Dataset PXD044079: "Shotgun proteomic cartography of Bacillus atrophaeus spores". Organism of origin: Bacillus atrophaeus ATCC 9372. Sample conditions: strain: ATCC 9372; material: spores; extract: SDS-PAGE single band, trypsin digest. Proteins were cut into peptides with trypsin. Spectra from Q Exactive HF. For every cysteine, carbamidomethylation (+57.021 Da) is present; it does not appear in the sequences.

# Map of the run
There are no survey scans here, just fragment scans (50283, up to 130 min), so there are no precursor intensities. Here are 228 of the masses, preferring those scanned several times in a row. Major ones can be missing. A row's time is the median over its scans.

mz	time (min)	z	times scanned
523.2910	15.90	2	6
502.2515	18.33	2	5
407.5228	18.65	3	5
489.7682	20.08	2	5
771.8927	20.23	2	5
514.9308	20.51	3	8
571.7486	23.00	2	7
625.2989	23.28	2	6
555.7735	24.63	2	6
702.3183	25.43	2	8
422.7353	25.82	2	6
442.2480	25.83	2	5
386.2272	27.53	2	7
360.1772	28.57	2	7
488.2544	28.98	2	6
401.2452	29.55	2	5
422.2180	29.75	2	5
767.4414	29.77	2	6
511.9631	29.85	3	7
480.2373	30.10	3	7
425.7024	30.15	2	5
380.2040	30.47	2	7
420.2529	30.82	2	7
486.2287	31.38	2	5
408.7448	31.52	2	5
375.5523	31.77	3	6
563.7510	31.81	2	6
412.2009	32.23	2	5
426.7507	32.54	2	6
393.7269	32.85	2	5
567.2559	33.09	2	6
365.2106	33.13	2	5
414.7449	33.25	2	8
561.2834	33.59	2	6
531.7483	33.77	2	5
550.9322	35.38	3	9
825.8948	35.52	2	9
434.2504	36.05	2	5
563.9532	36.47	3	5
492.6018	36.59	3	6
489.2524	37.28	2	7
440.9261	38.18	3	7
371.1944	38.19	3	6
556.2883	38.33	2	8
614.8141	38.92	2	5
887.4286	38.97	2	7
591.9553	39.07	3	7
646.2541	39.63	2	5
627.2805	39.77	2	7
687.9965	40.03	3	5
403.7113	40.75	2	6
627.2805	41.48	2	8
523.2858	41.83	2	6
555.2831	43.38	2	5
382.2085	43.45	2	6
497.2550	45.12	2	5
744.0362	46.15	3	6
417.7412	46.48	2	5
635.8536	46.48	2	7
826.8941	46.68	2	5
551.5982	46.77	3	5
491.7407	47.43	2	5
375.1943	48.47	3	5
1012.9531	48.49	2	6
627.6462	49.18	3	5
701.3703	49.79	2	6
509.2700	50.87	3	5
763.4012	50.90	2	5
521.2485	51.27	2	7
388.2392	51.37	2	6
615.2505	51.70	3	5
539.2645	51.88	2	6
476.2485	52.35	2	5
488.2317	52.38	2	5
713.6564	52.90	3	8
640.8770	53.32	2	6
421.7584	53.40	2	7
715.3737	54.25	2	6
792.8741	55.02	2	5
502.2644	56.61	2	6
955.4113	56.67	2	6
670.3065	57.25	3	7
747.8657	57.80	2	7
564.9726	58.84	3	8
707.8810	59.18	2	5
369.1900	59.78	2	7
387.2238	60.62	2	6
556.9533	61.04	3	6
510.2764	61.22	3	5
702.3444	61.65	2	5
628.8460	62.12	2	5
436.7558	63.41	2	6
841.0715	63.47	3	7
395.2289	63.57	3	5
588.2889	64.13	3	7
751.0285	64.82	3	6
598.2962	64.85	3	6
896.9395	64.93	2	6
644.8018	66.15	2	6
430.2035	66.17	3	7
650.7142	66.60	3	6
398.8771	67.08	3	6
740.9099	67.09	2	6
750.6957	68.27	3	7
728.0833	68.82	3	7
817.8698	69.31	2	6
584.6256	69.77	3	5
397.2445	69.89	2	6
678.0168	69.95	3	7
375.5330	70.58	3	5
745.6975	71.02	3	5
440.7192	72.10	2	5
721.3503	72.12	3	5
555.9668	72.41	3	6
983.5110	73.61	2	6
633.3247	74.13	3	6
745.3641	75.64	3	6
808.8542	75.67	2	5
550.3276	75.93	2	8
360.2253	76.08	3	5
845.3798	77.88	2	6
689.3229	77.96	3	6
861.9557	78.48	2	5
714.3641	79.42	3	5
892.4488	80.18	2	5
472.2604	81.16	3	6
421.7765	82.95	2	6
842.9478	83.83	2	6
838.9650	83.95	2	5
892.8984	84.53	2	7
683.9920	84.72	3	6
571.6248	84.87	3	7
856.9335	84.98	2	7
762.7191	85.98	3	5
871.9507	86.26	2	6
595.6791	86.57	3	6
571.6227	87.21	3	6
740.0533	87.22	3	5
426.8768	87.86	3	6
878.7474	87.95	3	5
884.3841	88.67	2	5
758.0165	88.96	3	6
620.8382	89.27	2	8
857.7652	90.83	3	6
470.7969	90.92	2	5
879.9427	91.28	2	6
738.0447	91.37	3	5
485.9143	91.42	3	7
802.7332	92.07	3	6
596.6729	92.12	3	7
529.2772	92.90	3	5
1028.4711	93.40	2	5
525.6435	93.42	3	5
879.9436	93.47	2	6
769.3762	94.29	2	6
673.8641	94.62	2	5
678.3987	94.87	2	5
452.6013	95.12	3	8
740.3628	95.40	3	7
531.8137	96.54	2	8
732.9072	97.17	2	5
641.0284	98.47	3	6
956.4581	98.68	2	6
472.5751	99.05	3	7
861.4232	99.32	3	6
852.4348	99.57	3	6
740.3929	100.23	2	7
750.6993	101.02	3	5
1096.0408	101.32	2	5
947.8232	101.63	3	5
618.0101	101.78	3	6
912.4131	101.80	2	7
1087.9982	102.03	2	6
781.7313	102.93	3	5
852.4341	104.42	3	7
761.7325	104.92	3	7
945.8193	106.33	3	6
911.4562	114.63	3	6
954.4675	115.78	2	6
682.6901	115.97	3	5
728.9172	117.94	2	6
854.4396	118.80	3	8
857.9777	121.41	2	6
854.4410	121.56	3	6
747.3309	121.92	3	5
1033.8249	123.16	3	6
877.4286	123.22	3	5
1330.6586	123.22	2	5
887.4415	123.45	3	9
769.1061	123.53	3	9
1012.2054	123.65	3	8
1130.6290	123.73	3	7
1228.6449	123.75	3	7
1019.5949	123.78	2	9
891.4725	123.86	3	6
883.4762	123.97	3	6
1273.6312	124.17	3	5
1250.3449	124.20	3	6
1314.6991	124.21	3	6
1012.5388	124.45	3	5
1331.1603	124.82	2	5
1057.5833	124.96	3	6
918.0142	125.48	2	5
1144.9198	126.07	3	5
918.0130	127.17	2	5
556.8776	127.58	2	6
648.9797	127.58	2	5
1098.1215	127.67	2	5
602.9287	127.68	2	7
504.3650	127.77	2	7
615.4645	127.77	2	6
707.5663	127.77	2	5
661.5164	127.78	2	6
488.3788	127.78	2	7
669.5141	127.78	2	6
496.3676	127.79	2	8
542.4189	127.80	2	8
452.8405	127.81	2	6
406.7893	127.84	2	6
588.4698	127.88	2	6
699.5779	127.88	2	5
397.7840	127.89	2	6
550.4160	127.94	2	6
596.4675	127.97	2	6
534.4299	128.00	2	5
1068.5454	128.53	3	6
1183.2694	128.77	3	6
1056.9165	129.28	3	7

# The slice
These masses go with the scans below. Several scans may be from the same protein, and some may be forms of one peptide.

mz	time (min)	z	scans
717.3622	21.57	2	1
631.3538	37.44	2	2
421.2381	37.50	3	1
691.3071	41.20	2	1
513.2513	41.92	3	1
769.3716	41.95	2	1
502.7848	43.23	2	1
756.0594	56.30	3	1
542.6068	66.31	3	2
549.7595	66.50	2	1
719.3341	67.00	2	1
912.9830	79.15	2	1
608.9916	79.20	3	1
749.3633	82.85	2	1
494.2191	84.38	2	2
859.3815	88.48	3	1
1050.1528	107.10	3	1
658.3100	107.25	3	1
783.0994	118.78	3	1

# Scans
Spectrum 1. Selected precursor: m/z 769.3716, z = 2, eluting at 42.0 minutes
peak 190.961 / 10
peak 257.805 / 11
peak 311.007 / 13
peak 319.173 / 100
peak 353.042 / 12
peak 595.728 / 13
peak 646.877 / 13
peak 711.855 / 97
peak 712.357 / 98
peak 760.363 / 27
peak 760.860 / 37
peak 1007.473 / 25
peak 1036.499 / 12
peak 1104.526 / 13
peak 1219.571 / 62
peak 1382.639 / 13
Ion assignments: y3 (319.17), y13(2+) (711.86), b10 (1104.53), b11 (1219.57), y9-NH3 (1007.47), parent-H2O(2+) (760.36), parent-NH3(2+) (760.86), y13(2+) M+1 (712.36)
Call: DGQNVTAYRVDGSR
Match confidence: 0.60
Competing matches: -
Protein: Phage protein (BATR1942_03660, A0ABN3ZBW3), if the peptide is right

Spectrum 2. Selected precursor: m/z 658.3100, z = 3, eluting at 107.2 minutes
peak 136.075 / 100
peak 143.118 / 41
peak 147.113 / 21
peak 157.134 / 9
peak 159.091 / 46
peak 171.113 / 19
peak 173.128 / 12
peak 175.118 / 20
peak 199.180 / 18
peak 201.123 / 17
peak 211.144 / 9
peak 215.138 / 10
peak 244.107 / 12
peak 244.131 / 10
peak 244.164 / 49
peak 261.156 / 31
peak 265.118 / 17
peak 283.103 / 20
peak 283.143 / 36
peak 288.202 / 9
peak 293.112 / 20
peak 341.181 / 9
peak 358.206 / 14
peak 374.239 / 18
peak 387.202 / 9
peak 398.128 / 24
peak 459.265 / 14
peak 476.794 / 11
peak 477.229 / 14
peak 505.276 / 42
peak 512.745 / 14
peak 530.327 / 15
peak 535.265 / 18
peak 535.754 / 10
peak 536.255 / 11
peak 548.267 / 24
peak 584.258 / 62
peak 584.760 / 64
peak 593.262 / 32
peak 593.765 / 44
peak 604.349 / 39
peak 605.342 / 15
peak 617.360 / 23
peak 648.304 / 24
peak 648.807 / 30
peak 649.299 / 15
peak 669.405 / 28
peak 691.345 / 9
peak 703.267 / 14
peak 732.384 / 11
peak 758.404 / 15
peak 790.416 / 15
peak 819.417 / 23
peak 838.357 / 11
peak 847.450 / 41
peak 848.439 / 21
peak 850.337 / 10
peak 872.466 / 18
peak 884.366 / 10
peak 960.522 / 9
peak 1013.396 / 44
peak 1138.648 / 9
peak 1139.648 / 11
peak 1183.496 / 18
Ion assignments: y1 (147.11), y2 (244.16), y3 (358.21), y4 (505.28), y5 (604.35), y6 (790.42), y7 (847.45), y8 (960.52), b7 (884.37), b8 (1013.40), b10 (1183.50), y3-NH3 (341.18), y6-NH3(2+) (387.20), a2 (283.14), immonium Y (136.08), immonium W (159.09)
Call: YFGEHSYEIGWVFNPK
Match confidence: 0.99
Competing matches: -
Protein: YnaD (BATR1942_01300, A0ABM5LTX4)

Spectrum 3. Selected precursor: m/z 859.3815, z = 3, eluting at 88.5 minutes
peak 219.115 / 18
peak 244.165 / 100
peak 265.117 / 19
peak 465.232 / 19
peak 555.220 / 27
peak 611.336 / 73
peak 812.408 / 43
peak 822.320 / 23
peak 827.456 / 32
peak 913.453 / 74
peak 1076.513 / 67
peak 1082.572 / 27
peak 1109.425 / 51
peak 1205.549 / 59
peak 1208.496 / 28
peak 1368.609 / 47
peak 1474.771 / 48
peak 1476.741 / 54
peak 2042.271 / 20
Ion assignments: y5 (611.34), y7 (812.41), y8 (913.45), y9 (1076.51), y10 (1205.55), y11 (1368.61), b8 (1109.43), b8(2+) (555.22), b9 (1208.50), internal-YT (265.12)
Call: FKCEDWQDVYEYTSNPHVMK
Match confidence: 0.90
Competing matches: -
Protein: YnaD (BATR1942_01300, A0ABM5LTX4)

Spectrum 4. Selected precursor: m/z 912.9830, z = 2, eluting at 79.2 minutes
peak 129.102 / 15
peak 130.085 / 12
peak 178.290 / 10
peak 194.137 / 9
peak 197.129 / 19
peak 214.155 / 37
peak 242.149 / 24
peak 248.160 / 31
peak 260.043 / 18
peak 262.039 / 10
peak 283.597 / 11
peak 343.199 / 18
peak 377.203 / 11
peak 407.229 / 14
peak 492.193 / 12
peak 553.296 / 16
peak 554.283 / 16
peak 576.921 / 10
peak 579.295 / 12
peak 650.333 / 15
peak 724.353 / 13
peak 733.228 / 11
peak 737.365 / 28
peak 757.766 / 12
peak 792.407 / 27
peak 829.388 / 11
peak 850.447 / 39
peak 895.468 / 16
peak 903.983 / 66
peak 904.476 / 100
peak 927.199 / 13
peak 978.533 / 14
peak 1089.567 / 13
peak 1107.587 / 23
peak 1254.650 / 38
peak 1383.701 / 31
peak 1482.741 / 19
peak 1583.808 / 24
Ion assignments: y2 (248.16), y3 (377.20), y5 (579.30), y6 (650.33), y7 (737.37), y8 (850.45), y9 (978.53), y10 (1107.59), y11 (1254.65), y12 (1383.70), y14 (1583.81), y14(2+) (792.41), b2 (242.15), b3 (343.20), y1-H2O (129.10), y1-NH3 (130.09), y10-H2O (1089.57), b5-H2O (553.30), b5-NH3 (554.28), a2 (214.16), parent-H2O(2+) (903.98), parent-NH3(2+) (904.48)
Call: QLTVEFEKLSATTETK
Match confidence: 0.99
Competing matches: -
Protein: Phage protein (BATR1942_03660, A0ABN3ZBW3)

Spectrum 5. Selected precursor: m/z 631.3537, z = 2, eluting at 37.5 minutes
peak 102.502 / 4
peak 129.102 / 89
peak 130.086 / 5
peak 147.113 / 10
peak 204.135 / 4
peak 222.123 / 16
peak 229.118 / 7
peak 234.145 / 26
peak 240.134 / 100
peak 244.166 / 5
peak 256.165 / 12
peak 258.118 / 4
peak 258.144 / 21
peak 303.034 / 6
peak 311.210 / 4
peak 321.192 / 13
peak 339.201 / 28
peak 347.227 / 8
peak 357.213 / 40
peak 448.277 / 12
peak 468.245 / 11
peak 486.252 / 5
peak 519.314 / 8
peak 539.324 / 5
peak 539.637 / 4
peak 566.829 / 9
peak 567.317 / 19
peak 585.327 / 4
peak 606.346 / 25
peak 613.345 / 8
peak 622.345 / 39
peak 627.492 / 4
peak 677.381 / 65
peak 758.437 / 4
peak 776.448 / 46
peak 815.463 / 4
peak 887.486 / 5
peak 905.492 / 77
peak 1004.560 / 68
Ion assignments: y1 (147.11), y2 (234.15), y3 (347.23), y4 (448.28), y5 (519.31), y6 (606.35), y7 (677.38), y8 (776.45), y9 (905.49), y10 (1004.56), y11(2+) (566.83), b2 (258.14), b3 (357.21), b4 (486.25), b5 (585.33), y1-H2O (129.10), y1-NH3 (130.09), y8-H2O (758.44), y9-H2O (887.49), b2-H2O (240.13), b4-H2O (468.25), b5-H2O (567.32), parent-H2O(2+) (622.35), internal-VE (229.12)
Call: EKVEVASATLSK
Match confidence: 0.99
Competing matches: -
Protein: Phage protein (BATR1942_03660, A0ABN3ZBW3)

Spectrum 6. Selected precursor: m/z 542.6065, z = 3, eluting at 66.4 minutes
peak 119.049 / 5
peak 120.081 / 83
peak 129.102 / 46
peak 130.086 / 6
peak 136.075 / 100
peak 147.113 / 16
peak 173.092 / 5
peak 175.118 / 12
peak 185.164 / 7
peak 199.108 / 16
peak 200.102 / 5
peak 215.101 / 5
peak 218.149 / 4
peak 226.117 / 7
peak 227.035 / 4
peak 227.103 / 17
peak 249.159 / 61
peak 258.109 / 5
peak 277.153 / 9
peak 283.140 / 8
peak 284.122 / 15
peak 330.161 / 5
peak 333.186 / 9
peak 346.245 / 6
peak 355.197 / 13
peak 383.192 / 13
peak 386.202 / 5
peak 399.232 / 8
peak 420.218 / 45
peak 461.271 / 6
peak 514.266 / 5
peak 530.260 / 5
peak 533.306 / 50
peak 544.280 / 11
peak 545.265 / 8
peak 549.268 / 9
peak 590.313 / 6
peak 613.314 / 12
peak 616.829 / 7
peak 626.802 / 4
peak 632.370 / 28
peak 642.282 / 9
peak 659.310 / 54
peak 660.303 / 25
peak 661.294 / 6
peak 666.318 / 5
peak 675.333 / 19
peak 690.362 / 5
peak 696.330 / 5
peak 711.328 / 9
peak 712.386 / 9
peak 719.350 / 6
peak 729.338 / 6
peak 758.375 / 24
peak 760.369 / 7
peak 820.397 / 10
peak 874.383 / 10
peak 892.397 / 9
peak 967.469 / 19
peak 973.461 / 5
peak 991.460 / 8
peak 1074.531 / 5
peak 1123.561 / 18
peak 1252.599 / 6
Ion assignments: y1 (147.11), y3 (346.25), y4 (461.27), y5 (590.31), y6 (719.35), y7 (820.40), y8 (967.47), y10 (1123.56), y11 (1252.60), y11(2+) (626.80), y12(2+) (675.33), b2 (277.15), y1-H2O (129.10), y1-NH3 (130.09), y12-H2O(2+) (666.32), a2 (249.16), internal-PEG (284.12), internal-PEGV (383.19), internal-PEGVF (530.26), immonium F (120.08), immonium Y (136.08)
Call: YIPEGVFTEEDAKK
Match confidence: 0.99
Competing matches: -
Protein: YnaD (BATR1942_01300, A0ABM5LTX4)
Another precursor seems to contribute: EAEDKGVYVVISTGR/3 at m/z 541.62, with y1 (175.12), y3 (333.19), y4 (420.22), y5 (533.31), y6 (632.37), b7 (729.34), b8 (892.40)

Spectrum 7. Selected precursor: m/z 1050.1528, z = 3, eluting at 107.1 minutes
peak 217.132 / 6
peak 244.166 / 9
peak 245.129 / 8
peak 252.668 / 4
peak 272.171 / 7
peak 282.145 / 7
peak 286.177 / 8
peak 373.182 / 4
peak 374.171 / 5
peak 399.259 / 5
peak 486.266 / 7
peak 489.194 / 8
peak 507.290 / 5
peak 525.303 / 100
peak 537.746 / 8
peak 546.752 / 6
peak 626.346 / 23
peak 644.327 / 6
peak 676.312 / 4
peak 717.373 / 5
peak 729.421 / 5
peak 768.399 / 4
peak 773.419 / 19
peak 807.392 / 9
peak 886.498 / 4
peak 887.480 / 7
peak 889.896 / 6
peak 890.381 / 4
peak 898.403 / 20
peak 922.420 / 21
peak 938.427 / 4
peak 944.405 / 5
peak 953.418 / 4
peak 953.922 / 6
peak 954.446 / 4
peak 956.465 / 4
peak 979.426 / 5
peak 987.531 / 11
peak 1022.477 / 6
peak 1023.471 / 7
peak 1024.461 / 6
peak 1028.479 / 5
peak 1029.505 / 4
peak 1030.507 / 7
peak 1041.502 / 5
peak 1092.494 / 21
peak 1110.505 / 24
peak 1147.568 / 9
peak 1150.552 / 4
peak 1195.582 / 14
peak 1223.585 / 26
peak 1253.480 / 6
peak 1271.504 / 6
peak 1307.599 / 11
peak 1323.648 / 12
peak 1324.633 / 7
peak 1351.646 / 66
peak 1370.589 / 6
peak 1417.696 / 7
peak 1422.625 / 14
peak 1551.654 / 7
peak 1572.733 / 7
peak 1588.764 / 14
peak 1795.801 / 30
Ion assignments: no assignments
Call: unknown

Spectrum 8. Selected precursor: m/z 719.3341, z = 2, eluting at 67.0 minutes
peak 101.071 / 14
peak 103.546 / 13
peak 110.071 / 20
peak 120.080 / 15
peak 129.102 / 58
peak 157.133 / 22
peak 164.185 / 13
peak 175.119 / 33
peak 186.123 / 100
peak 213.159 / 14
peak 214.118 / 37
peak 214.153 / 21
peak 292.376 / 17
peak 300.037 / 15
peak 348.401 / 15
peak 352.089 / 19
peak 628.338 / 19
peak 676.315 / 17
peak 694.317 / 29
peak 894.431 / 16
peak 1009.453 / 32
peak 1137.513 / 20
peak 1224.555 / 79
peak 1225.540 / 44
Ion assignments: y1 (175.12), y5 (694.32), y7 (894.43), y8 (1009.45), y9 (1137.51), y10 (1224.56), b2 (214.12), y5-H2O (676.32), a2 (186.12), immonium Q (101.07), immonium F (120.08)
Call: NVSQDSIEQFDR
Match confidence: 0.99
Competing matches: -
Protein: Acetoin utilization protein AcuA (BATR1942_12655, A0ABM5M094)

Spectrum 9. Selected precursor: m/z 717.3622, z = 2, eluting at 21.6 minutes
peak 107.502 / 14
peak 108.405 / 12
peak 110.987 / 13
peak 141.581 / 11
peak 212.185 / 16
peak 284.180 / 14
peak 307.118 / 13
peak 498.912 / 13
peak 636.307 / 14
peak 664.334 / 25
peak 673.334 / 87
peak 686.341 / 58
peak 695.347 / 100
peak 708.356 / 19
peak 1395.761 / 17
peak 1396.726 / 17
Ion assignments: no assignments
Call: none found

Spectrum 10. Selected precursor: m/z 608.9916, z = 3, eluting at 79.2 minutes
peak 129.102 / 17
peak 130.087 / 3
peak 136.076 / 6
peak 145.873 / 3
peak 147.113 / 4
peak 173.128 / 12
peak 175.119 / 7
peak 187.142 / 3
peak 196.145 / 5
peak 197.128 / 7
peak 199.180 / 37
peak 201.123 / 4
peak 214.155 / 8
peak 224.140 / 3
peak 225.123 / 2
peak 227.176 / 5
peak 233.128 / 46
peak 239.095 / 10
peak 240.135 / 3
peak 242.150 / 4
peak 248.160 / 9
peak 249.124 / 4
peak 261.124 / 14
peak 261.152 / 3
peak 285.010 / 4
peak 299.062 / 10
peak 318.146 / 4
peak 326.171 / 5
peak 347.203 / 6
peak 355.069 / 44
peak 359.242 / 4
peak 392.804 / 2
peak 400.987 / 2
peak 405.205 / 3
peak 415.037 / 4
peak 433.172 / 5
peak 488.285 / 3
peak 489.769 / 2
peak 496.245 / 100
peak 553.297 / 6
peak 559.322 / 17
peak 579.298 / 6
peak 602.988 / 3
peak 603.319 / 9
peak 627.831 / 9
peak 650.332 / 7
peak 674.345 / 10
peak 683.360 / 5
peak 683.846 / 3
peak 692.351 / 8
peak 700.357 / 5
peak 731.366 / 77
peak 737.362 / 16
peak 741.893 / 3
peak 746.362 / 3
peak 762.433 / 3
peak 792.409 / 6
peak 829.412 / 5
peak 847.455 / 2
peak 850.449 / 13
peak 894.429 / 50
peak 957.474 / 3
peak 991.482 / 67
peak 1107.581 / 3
The same neutral mass as scan 4, in a different charge state and at about the same time. Shared peaks include that scan's b2, y2, y5, y6, y7, y8, y10 and y14(2+).
Ion assignments: y1 (147.11), y2 (248.16), y5 (579.30), y6 (650.33), y7 (737.36), y8 (850.45), y9(2+) (489.77), y10 (1107.58), y11(2+) (627.83), y12(2+) (692.35), y13(2+) (741.89), y14(2+) (792.41), b2 (242.15), y1-H2O (129.10), y1-NH3 (130.09), y12-NH3(2+) (683.85), b2-H2O (224.14), b2-NH3 (225.12), b3-NH3 (326.17), b5-H2O (553.30), b6-H2O (700.36), b7-H2O (829.41), a2 (214.16), parent-H2O(3+) (602.99), parent-NH3(3+) (603.32)
Call: QLTVEFEKLSATTETK
Match confidence: 0.99
Competing matches: -
Protein: Phage protein (BATR1942_03660, A0ABN3ZBW3)

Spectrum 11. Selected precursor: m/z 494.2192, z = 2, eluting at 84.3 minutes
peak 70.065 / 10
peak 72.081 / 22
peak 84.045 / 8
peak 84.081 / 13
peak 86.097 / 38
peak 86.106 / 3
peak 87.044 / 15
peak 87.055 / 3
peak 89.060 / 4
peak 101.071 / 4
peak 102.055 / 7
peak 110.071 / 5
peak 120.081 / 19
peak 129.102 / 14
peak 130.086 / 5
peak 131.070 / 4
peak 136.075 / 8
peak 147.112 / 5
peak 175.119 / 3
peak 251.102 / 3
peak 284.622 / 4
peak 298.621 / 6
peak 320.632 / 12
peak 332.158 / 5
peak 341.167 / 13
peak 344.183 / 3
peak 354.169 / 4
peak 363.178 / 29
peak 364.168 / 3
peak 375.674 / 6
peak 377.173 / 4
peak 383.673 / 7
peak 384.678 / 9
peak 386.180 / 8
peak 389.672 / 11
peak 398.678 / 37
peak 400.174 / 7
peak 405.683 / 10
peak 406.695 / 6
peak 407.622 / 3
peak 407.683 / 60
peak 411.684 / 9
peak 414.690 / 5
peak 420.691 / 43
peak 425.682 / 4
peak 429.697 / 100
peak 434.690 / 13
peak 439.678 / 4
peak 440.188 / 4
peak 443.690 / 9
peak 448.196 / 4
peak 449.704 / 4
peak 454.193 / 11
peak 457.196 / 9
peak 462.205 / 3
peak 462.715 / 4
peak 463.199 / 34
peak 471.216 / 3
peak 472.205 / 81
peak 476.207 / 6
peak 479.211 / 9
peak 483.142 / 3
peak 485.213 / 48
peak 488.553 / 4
Ion assignments: no assignments
Call: unknown

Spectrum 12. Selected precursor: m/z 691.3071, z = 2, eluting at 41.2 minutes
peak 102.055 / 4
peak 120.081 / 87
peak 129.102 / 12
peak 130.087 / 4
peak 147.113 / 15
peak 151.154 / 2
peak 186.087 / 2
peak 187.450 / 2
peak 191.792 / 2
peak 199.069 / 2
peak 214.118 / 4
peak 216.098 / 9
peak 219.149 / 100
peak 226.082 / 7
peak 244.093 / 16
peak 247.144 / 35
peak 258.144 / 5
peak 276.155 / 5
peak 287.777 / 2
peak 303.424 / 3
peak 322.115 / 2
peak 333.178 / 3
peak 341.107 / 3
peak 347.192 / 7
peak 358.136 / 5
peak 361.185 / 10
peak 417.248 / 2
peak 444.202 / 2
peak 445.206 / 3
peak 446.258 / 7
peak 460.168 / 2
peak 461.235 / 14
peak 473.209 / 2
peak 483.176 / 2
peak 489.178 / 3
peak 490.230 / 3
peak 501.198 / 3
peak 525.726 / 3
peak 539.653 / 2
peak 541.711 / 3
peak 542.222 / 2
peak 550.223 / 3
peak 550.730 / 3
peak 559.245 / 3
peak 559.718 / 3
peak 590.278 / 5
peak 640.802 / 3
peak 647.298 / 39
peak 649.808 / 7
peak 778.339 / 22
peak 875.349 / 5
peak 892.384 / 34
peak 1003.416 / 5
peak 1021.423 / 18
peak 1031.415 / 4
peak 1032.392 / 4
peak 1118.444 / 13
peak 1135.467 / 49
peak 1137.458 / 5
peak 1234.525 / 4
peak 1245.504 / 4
Ion assignments: y1 (147.11), y2 (276.16), y3 (347.19), y4 (461.24), y5 (590.28), y6 (647.30), y7 (778.34), y8 (892.38), y9 (1021.42), y10 (1135.47), y11 (1234.53), b2 (247.14), b3 (361.19), b4 (490.23), y1-H2O (129.10), y1-NH3 (130.09), y2-H2O (258.14), y8-NH3 (875.35), y9-H2O (1003.42), y10-NH3 (1118.44), y10-NH3(2+) (559.72), a2 (219.15), internal-NA (186.09), internal-VN (214.12), internal-NE-CO (216.10), internal-NE-H2O (226.08), internal-NE (244.09), internal-NEN (358.14), internal-NENM (489.18), immonium E (102.06), immonium F (120.08)
Call: FVNENMGENAEK
Match confidence: 0.99
Competing matches: -
Protein: YnaD (BATR1942_01300, A0ABM5LTX4)

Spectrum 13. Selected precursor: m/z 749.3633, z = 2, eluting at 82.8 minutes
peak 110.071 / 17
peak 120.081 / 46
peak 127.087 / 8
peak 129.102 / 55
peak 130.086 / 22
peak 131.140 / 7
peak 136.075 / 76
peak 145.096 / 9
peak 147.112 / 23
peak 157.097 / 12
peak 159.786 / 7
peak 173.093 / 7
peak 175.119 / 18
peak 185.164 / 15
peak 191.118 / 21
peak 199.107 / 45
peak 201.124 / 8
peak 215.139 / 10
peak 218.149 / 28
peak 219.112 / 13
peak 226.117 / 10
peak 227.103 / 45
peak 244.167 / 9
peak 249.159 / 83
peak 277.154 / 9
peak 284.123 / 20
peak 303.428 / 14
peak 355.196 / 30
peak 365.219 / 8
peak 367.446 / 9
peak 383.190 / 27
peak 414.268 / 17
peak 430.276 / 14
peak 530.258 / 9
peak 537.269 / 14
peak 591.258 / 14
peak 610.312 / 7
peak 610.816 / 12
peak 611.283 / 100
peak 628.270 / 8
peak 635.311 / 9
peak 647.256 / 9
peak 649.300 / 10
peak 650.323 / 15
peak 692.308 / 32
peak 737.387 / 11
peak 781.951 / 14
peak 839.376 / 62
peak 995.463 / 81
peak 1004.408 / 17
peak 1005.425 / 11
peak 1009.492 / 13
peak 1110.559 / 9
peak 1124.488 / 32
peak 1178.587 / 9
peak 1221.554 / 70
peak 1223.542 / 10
Relative to scan 6, the neutral mass is about 128.09 Da lighter. The peaks in common include scan 6's b2 and y1. Shifted by that mass, divided by the ion's charge: that scan's y6 to 591.26 (y5 here), y7 to 692.31 (y6 here), y8 to 839.38 (y7 here), y10 to 995.46 (y9 here), y12(2+) to 611.28 (y11(2+) here).
Ion assignments: y1 (147.11), y2 (218.15), y5 (591.26), y6 (692.31), y7 (839.38), y9 (995.46), y11 (1221.55), y11(2+) (611.28), b2 (277.15), y1-H2O (129.10), y1-NH3 (130.09), y2-NH3 (201.12), a2 (249.16), internal-GV (157.10), internal-PE-CO (199.11), internal-PE (227.10), internal-PEG (284.12), internal-PEGV (383.19), internal-PEGVF (530.26), immonium F (120.08), immonium Y (136.08)
Call: YIPEGVFTEEDAK
Match confidence: 0.90
Competing matches: -
Protein: YnaD (BATR1942_01300, A0ABM5LTX4)

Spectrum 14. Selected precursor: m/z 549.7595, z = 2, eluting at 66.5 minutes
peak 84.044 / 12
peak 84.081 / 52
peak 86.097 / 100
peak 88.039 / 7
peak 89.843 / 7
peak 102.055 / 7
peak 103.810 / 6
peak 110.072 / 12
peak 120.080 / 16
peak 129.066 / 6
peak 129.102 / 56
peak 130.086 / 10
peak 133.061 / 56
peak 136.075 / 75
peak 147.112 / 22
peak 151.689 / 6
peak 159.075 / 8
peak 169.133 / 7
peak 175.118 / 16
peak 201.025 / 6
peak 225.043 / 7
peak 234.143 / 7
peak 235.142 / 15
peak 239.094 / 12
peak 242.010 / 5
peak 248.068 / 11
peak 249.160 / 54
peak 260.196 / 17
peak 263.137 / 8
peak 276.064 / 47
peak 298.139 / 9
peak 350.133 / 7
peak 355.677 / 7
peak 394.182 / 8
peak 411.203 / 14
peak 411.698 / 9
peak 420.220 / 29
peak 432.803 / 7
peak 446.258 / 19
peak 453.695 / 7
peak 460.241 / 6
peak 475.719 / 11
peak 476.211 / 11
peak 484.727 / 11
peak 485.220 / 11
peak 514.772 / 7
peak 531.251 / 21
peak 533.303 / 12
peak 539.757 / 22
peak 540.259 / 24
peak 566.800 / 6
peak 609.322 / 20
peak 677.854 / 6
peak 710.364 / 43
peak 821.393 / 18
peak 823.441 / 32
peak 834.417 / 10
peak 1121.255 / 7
Ion assignments: y1 (147.11), y2 (260.20), y4 (446.26), y5 (609.32), y6 (710.36), y7 (823.44), b2 (276.06), y1-H2O (129.10), y1-NH3 (130.09), a1 (88.04), a2 (248.07), internal-YGE (350.13), immonium E-H2O (84.04), immonium K-NH3 (84.08), immonium L/I (86.10), immonium E (102.06), immonium Y (136.08)
Call: DCLTYGELK
Match confidence: 0.99
Competing matches: -
Protein: PRC-barrel domain-containing protein (BATR1942_11460, A0ABM5LZD8)

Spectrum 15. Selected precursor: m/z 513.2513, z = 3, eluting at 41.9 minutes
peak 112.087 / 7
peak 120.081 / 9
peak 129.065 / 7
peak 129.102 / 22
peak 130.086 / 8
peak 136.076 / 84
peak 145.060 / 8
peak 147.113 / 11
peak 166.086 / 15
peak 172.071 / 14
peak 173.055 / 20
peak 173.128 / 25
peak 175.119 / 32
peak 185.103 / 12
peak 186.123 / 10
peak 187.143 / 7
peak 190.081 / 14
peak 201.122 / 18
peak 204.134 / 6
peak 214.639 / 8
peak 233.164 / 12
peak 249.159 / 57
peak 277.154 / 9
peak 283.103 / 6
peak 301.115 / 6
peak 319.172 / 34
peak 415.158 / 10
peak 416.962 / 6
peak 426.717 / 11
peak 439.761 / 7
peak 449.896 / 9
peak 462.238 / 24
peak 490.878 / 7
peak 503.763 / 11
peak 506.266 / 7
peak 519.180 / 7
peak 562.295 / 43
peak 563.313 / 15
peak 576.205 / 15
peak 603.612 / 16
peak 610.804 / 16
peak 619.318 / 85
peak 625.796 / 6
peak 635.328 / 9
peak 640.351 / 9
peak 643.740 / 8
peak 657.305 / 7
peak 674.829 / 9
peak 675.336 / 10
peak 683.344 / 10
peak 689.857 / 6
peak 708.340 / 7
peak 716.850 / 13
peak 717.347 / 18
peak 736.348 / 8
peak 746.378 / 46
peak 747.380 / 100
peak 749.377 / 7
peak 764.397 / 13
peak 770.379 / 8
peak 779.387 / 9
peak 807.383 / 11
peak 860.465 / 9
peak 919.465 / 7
Ion assignments: y1 (175.12), y3 (319.17), y7(2+) (426.72), y8(2+) (462.24), y10(2+) (562.30), y11(2+) (619.32), y12(2+) (683.34), b2 (173.06), b3 (301.12), b4 (415.16), y9-H2O(2+) (503.76), y11-NH3(2+) (610.80), y12-NH3(2+) (674.83), b3-H2O (283.10), a2 (145.06), immonium R-NH3 (112.09), immonium Y (136.08), y12-NH3(2+) M+1 (675.34)
Call: DGQNVTAYRVDGSR
Match confidence: 0.99
Competing matches: -
Protein: Phage protein (BATR1942_03660, A0ABN3ZBW3)

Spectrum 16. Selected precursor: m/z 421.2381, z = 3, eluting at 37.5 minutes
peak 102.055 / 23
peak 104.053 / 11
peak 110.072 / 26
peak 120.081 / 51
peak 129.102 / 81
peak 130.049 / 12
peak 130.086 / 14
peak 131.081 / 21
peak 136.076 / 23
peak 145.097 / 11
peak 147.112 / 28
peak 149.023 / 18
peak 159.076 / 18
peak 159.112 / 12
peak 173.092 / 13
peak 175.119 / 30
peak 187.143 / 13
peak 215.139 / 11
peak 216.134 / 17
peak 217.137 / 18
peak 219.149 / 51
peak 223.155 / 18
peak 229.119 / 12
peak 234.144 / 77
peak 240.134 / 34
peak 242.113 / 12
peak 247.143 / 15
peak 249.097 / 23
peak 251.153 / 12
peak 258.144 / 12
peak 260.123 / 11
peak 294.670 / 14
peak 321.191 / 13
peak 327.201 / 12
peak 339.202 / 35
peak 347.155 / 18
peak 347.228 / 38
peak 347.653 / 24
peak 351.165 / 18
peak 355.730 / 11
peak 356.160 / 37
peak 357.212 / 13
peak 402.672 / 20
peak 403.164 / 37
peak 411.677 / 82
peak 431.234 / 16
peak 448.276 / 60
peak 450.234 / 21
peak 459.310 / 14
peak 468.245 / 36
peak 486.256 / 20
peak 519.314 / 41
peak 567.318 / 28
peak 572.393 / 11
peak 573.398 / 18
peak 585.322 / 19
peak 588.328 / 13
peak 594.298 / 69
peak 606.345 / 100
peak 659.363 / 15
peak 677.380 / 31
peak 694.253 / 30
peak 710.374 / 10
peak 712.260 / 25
Same neutral mass as scan 5, at another charge and at about the same time. Shared peaks include scan 5's b5, y1, y2, y3, y4, y5, y6 and y7.
Ion assignments: y1 (147.11), y2 (234.14), y3 (347.23), y4 (448.28), y5 (519.31), y6 (606.35), y7 (677.38), b2 (258.14), b3 (357.21), b4 (486.26), b5 (585.32), y1-H2O (129.10), y1-NH3 (130.09), y2-H2O (216.13), y5-H2O(2+) (251.15), y6-H2O (588.33), y6-H2O(2+) (294.67), b2-H2O (240.13), b4-H2O (468.25), b5-H2O (567.32), a1 (102.06), internal-AS-CO (131.08), internal-AT-CO (145.10), internal-AS (159.08), internal-AT (173.09), internal-TL-CO (187.14), internal-TL (215.14), internal-VE (229.12), internal-SAT-H2O (242.11), internal-SAT (260.12)
Call: EKVEVASATLSK
Match confidence: 0.99
Competing matches: -
Protein: Phage protein (BATR1942_03660, A0ABN3ZBW3)

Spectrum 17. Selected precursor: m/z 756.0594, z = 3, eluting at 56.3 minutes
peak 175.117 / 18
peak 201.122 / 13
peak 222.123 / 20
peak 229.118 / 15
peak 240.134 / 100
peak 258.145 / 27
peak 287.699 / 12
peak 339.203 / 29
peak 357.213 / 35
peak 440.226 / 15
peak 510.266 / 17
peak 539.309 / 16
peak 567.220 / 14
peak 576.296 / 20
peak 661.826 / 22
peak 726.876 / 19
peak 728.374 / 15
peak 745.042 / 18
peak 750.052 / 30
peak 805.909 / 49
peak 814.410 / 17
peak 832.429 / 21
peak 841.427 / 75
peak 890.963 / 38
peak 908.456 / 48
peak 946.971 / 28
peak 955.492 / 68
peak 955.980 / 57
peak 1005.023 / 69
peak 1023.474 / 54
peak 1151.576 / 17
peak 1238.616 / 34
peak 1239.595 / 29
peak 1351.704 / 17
Compared with scan 5, the neutral mass is about 1004.46 Da heavier. The peaks in common include that scan's b2 and b3. Shifted by that mass: that scan's y1 to 1151.58 (y10 here), y2 to 1238.62 (y11 here), y3 to 1351.70 (y12 here).
Ion assignments: y1 (175.12), y4 (510.27), y8 (908.46), y9 (1023.47), y10 (1151.58), y10(2+) (576.30), y11 (1238.62), y12 (1351.70), y13(2+) (726.88), y15(2+) (805.91), y16(2+) (841.43), y17(2+) (890.96), y18(2+) (955.49), y19(2+) (1005.02), b2 (258.15), b3 (357.21), y16-H2O(2+) (832.43), y18-NH3(2+) (946.97), b2-H2O (240.13), b3-H2O (339.20), b19-H2O(2+) (955.98), parent-H2O(3+) (750.05), internal-LS (201.12), internal-VE (229.12)
Call: EKVEVASATLSKDGQNVTAYR
Match confidence: 0.99
Competing matches: -
Protein: Phage protein (BATR1942_03660, A0ABN3ZBW3)

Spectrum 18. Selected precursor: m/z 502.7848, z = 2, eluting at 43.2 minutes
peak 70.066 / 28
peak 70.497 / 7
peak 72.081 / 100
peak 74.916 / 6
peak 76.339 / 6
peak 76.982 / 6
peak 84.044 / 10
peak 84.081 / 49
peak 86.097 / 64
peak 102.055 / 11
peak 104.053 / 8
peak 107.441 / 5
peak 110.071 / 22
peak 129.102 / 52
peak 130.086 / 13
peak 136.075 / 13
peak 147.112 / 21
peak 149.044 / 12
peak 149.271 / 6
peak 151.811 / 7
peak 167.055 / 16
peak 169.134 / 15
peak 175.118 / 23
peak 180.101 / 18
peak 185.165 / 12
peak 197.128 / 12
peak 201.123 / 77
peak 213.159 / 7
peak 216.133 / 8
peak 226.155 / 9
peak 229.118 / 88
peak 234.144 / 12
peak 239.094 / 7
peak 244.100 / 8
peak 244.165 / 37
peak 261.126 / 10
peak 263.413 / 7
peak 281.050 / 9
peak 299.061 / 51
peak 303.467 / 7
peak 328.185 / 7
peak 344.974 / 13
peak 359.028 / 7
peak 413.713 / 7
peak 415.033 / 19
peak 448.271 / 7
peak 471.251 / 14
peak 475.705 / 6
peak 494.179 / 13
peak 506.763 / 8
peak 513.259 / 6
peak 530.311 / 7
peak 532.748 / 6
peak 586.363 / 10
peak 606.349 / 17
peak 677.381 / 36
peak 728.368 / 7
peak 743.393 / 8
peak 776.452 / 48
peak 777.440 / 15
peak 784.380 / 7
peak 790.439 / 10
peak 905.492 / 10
Relative to scan 16, the neutral mass is about 257.14 Da lighter. Recurring here: scan 16's y1, y2, y4, y6 and y7. Shifted by that mass: that scan's b4 to 229.12 (b2 here), b5 to 328.19 (b3 here).
Ion assignments: y1 (147.11), y2 (234.14), y4 (448.27), y6 (606.35), y7 (677.38), y8 (776.45), y9 (905.49), b2 (229.12), b3 (328.19), y1-H2O (129.10), y1-NH3 (130.09), y2-H2O (216.13), a2 (201.12), immonium V (72.08), immonium E-H2O (84.04), immonium K-NH3 (84.08), immonium L/I (86.10), immonium E (102.06)
Call: VEVASATLSK
Match confidence: 0.99
Competing matches: -
Protein: Phage protein (BATR1942_03660, A0ABN3ZBW3)

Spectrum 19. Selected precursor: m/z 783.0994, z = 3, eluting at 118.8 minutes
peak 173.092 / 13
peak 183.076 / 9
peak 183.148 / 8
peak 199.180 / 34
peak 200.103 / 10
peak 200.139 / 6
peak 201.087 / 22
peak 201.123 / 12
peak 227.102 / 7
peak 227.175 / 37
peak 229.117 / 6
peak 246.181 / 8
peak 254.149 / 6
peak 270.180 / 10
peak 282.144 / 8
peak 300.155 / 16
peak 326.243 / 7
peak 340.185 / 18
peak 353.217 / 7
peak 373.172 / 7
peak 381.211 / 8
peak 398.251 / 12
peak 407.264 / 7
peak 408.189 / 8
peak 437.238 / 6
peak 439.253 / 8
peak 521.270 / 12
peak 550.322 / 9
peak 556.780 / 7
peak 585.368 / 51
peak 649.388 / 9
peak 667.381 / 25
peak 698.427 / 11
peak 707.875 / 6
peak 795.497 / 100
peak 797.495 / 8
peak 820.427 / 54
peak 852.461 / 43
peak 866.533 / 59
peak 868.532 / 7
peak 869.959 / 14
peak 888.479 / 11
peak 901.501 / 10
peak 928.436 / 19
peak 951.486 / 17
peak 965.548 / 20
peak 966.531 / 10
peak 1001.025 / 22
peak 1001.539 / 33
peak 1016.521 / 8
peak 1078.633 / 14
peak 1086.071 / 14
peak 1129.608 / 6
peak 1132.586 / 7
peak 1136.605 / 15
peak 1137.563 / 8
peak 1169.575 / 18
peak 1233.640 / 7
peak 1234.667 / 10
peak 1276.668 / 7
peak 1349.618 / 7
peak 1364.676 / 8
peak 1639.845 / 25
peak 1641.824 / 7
Ion assignments: y3 (407.26), y5 (667.38), y7 (852.46), y8 (965.55), y9 (1078.63), b2 (173.09), b9 (928.44), b12 (1169.58), y17-NH3(2+) (901.50)
Call: TALQNGDVELAGVLLGQPYFIK selected as M+1
Match confidence: 0.90
Competing matches: -
Protein: Riboflavin biosynthesis protein (BATR1942_06140, A0ABM5LWB9)

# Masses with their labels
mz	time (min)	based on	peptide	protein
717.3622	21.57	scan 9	unassigned	-
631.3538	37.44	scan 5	EKVEVASATLSK	Phage protein (A0ABN3ZBW3)
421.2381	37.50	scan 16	EKVEVASATLSK	Phage protein (A0ABN3ZBW3)
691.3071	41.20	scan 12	FVNENMGENAEK	YnaD (A0ABM5LTX4)
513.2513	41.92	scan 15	DGQNVTAYRVDGSR	Phage protein (A0ABN3ZBW3)
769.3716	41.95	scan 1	DGQNVTAYRVDGSR (uncertain)	Phage protein (A0ABN3ZBW3), if the peptide is right
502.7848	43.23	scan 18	VEVASATLSK	Phage protein (A0ABN3ZBW3)
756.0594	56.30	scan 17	EKVEVASATLSKDGQNVTAYR	Phage protein (A0ABN3ZBW3)
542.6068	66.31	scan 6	YIPEGVFTEEDAKK	YnaD (A0ABM5LTX4)
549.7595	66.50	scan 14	DCLTYGELK	PRC-barrel domain-containing protein (A0ABM5LZD8)
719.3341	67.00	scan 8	NVSQDSIEQFDR	Acetoin utilization protein AcuA (A0ABM5M094)
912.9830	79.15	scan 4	QLTVEFEKLSATTETK	Phage protein (A0ABN3ZBW3)
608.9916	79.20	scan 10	QLTVEFEKLSATTETK	Phage protein (A0ABN3ZBW3)
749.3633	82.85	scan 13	YIPEGVFTEEDAK	YnaD (A0ABM5LTX4)
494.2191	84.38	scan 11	unassigned	-
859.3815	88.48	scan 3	FKCEDWQDVYEYTSNPHVMK	YnaD (A0ABM5LTX4)
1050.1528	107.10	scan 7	unassigned	-
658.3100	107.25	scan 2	YFGEHSYEIGWVFNPK	YnaD (A0ABM5LTX4)
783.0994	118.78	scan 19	TALQNGDVELAGVLLGQPYFIK selected as M+1	Riboflavin biosynthesis protein (A0ABM5LWB9)

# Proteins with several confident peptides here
- Scans 2, 3, 6, 12 and 13: 5 peptides of YnaD (BATR1942_01300, A0ABM5LTX4). These scans cover residues 13-58 and 78-93 of its 170 residues.
- Scans 4, 5, 10, 15, 16, 17 and 18: 5 peptides of Phage protein (BATR1942_03660, A0ABN3ZBW3). These scans cover residues 4-29 and 72-87 of its 90 residues. Scan 1 may belong here too.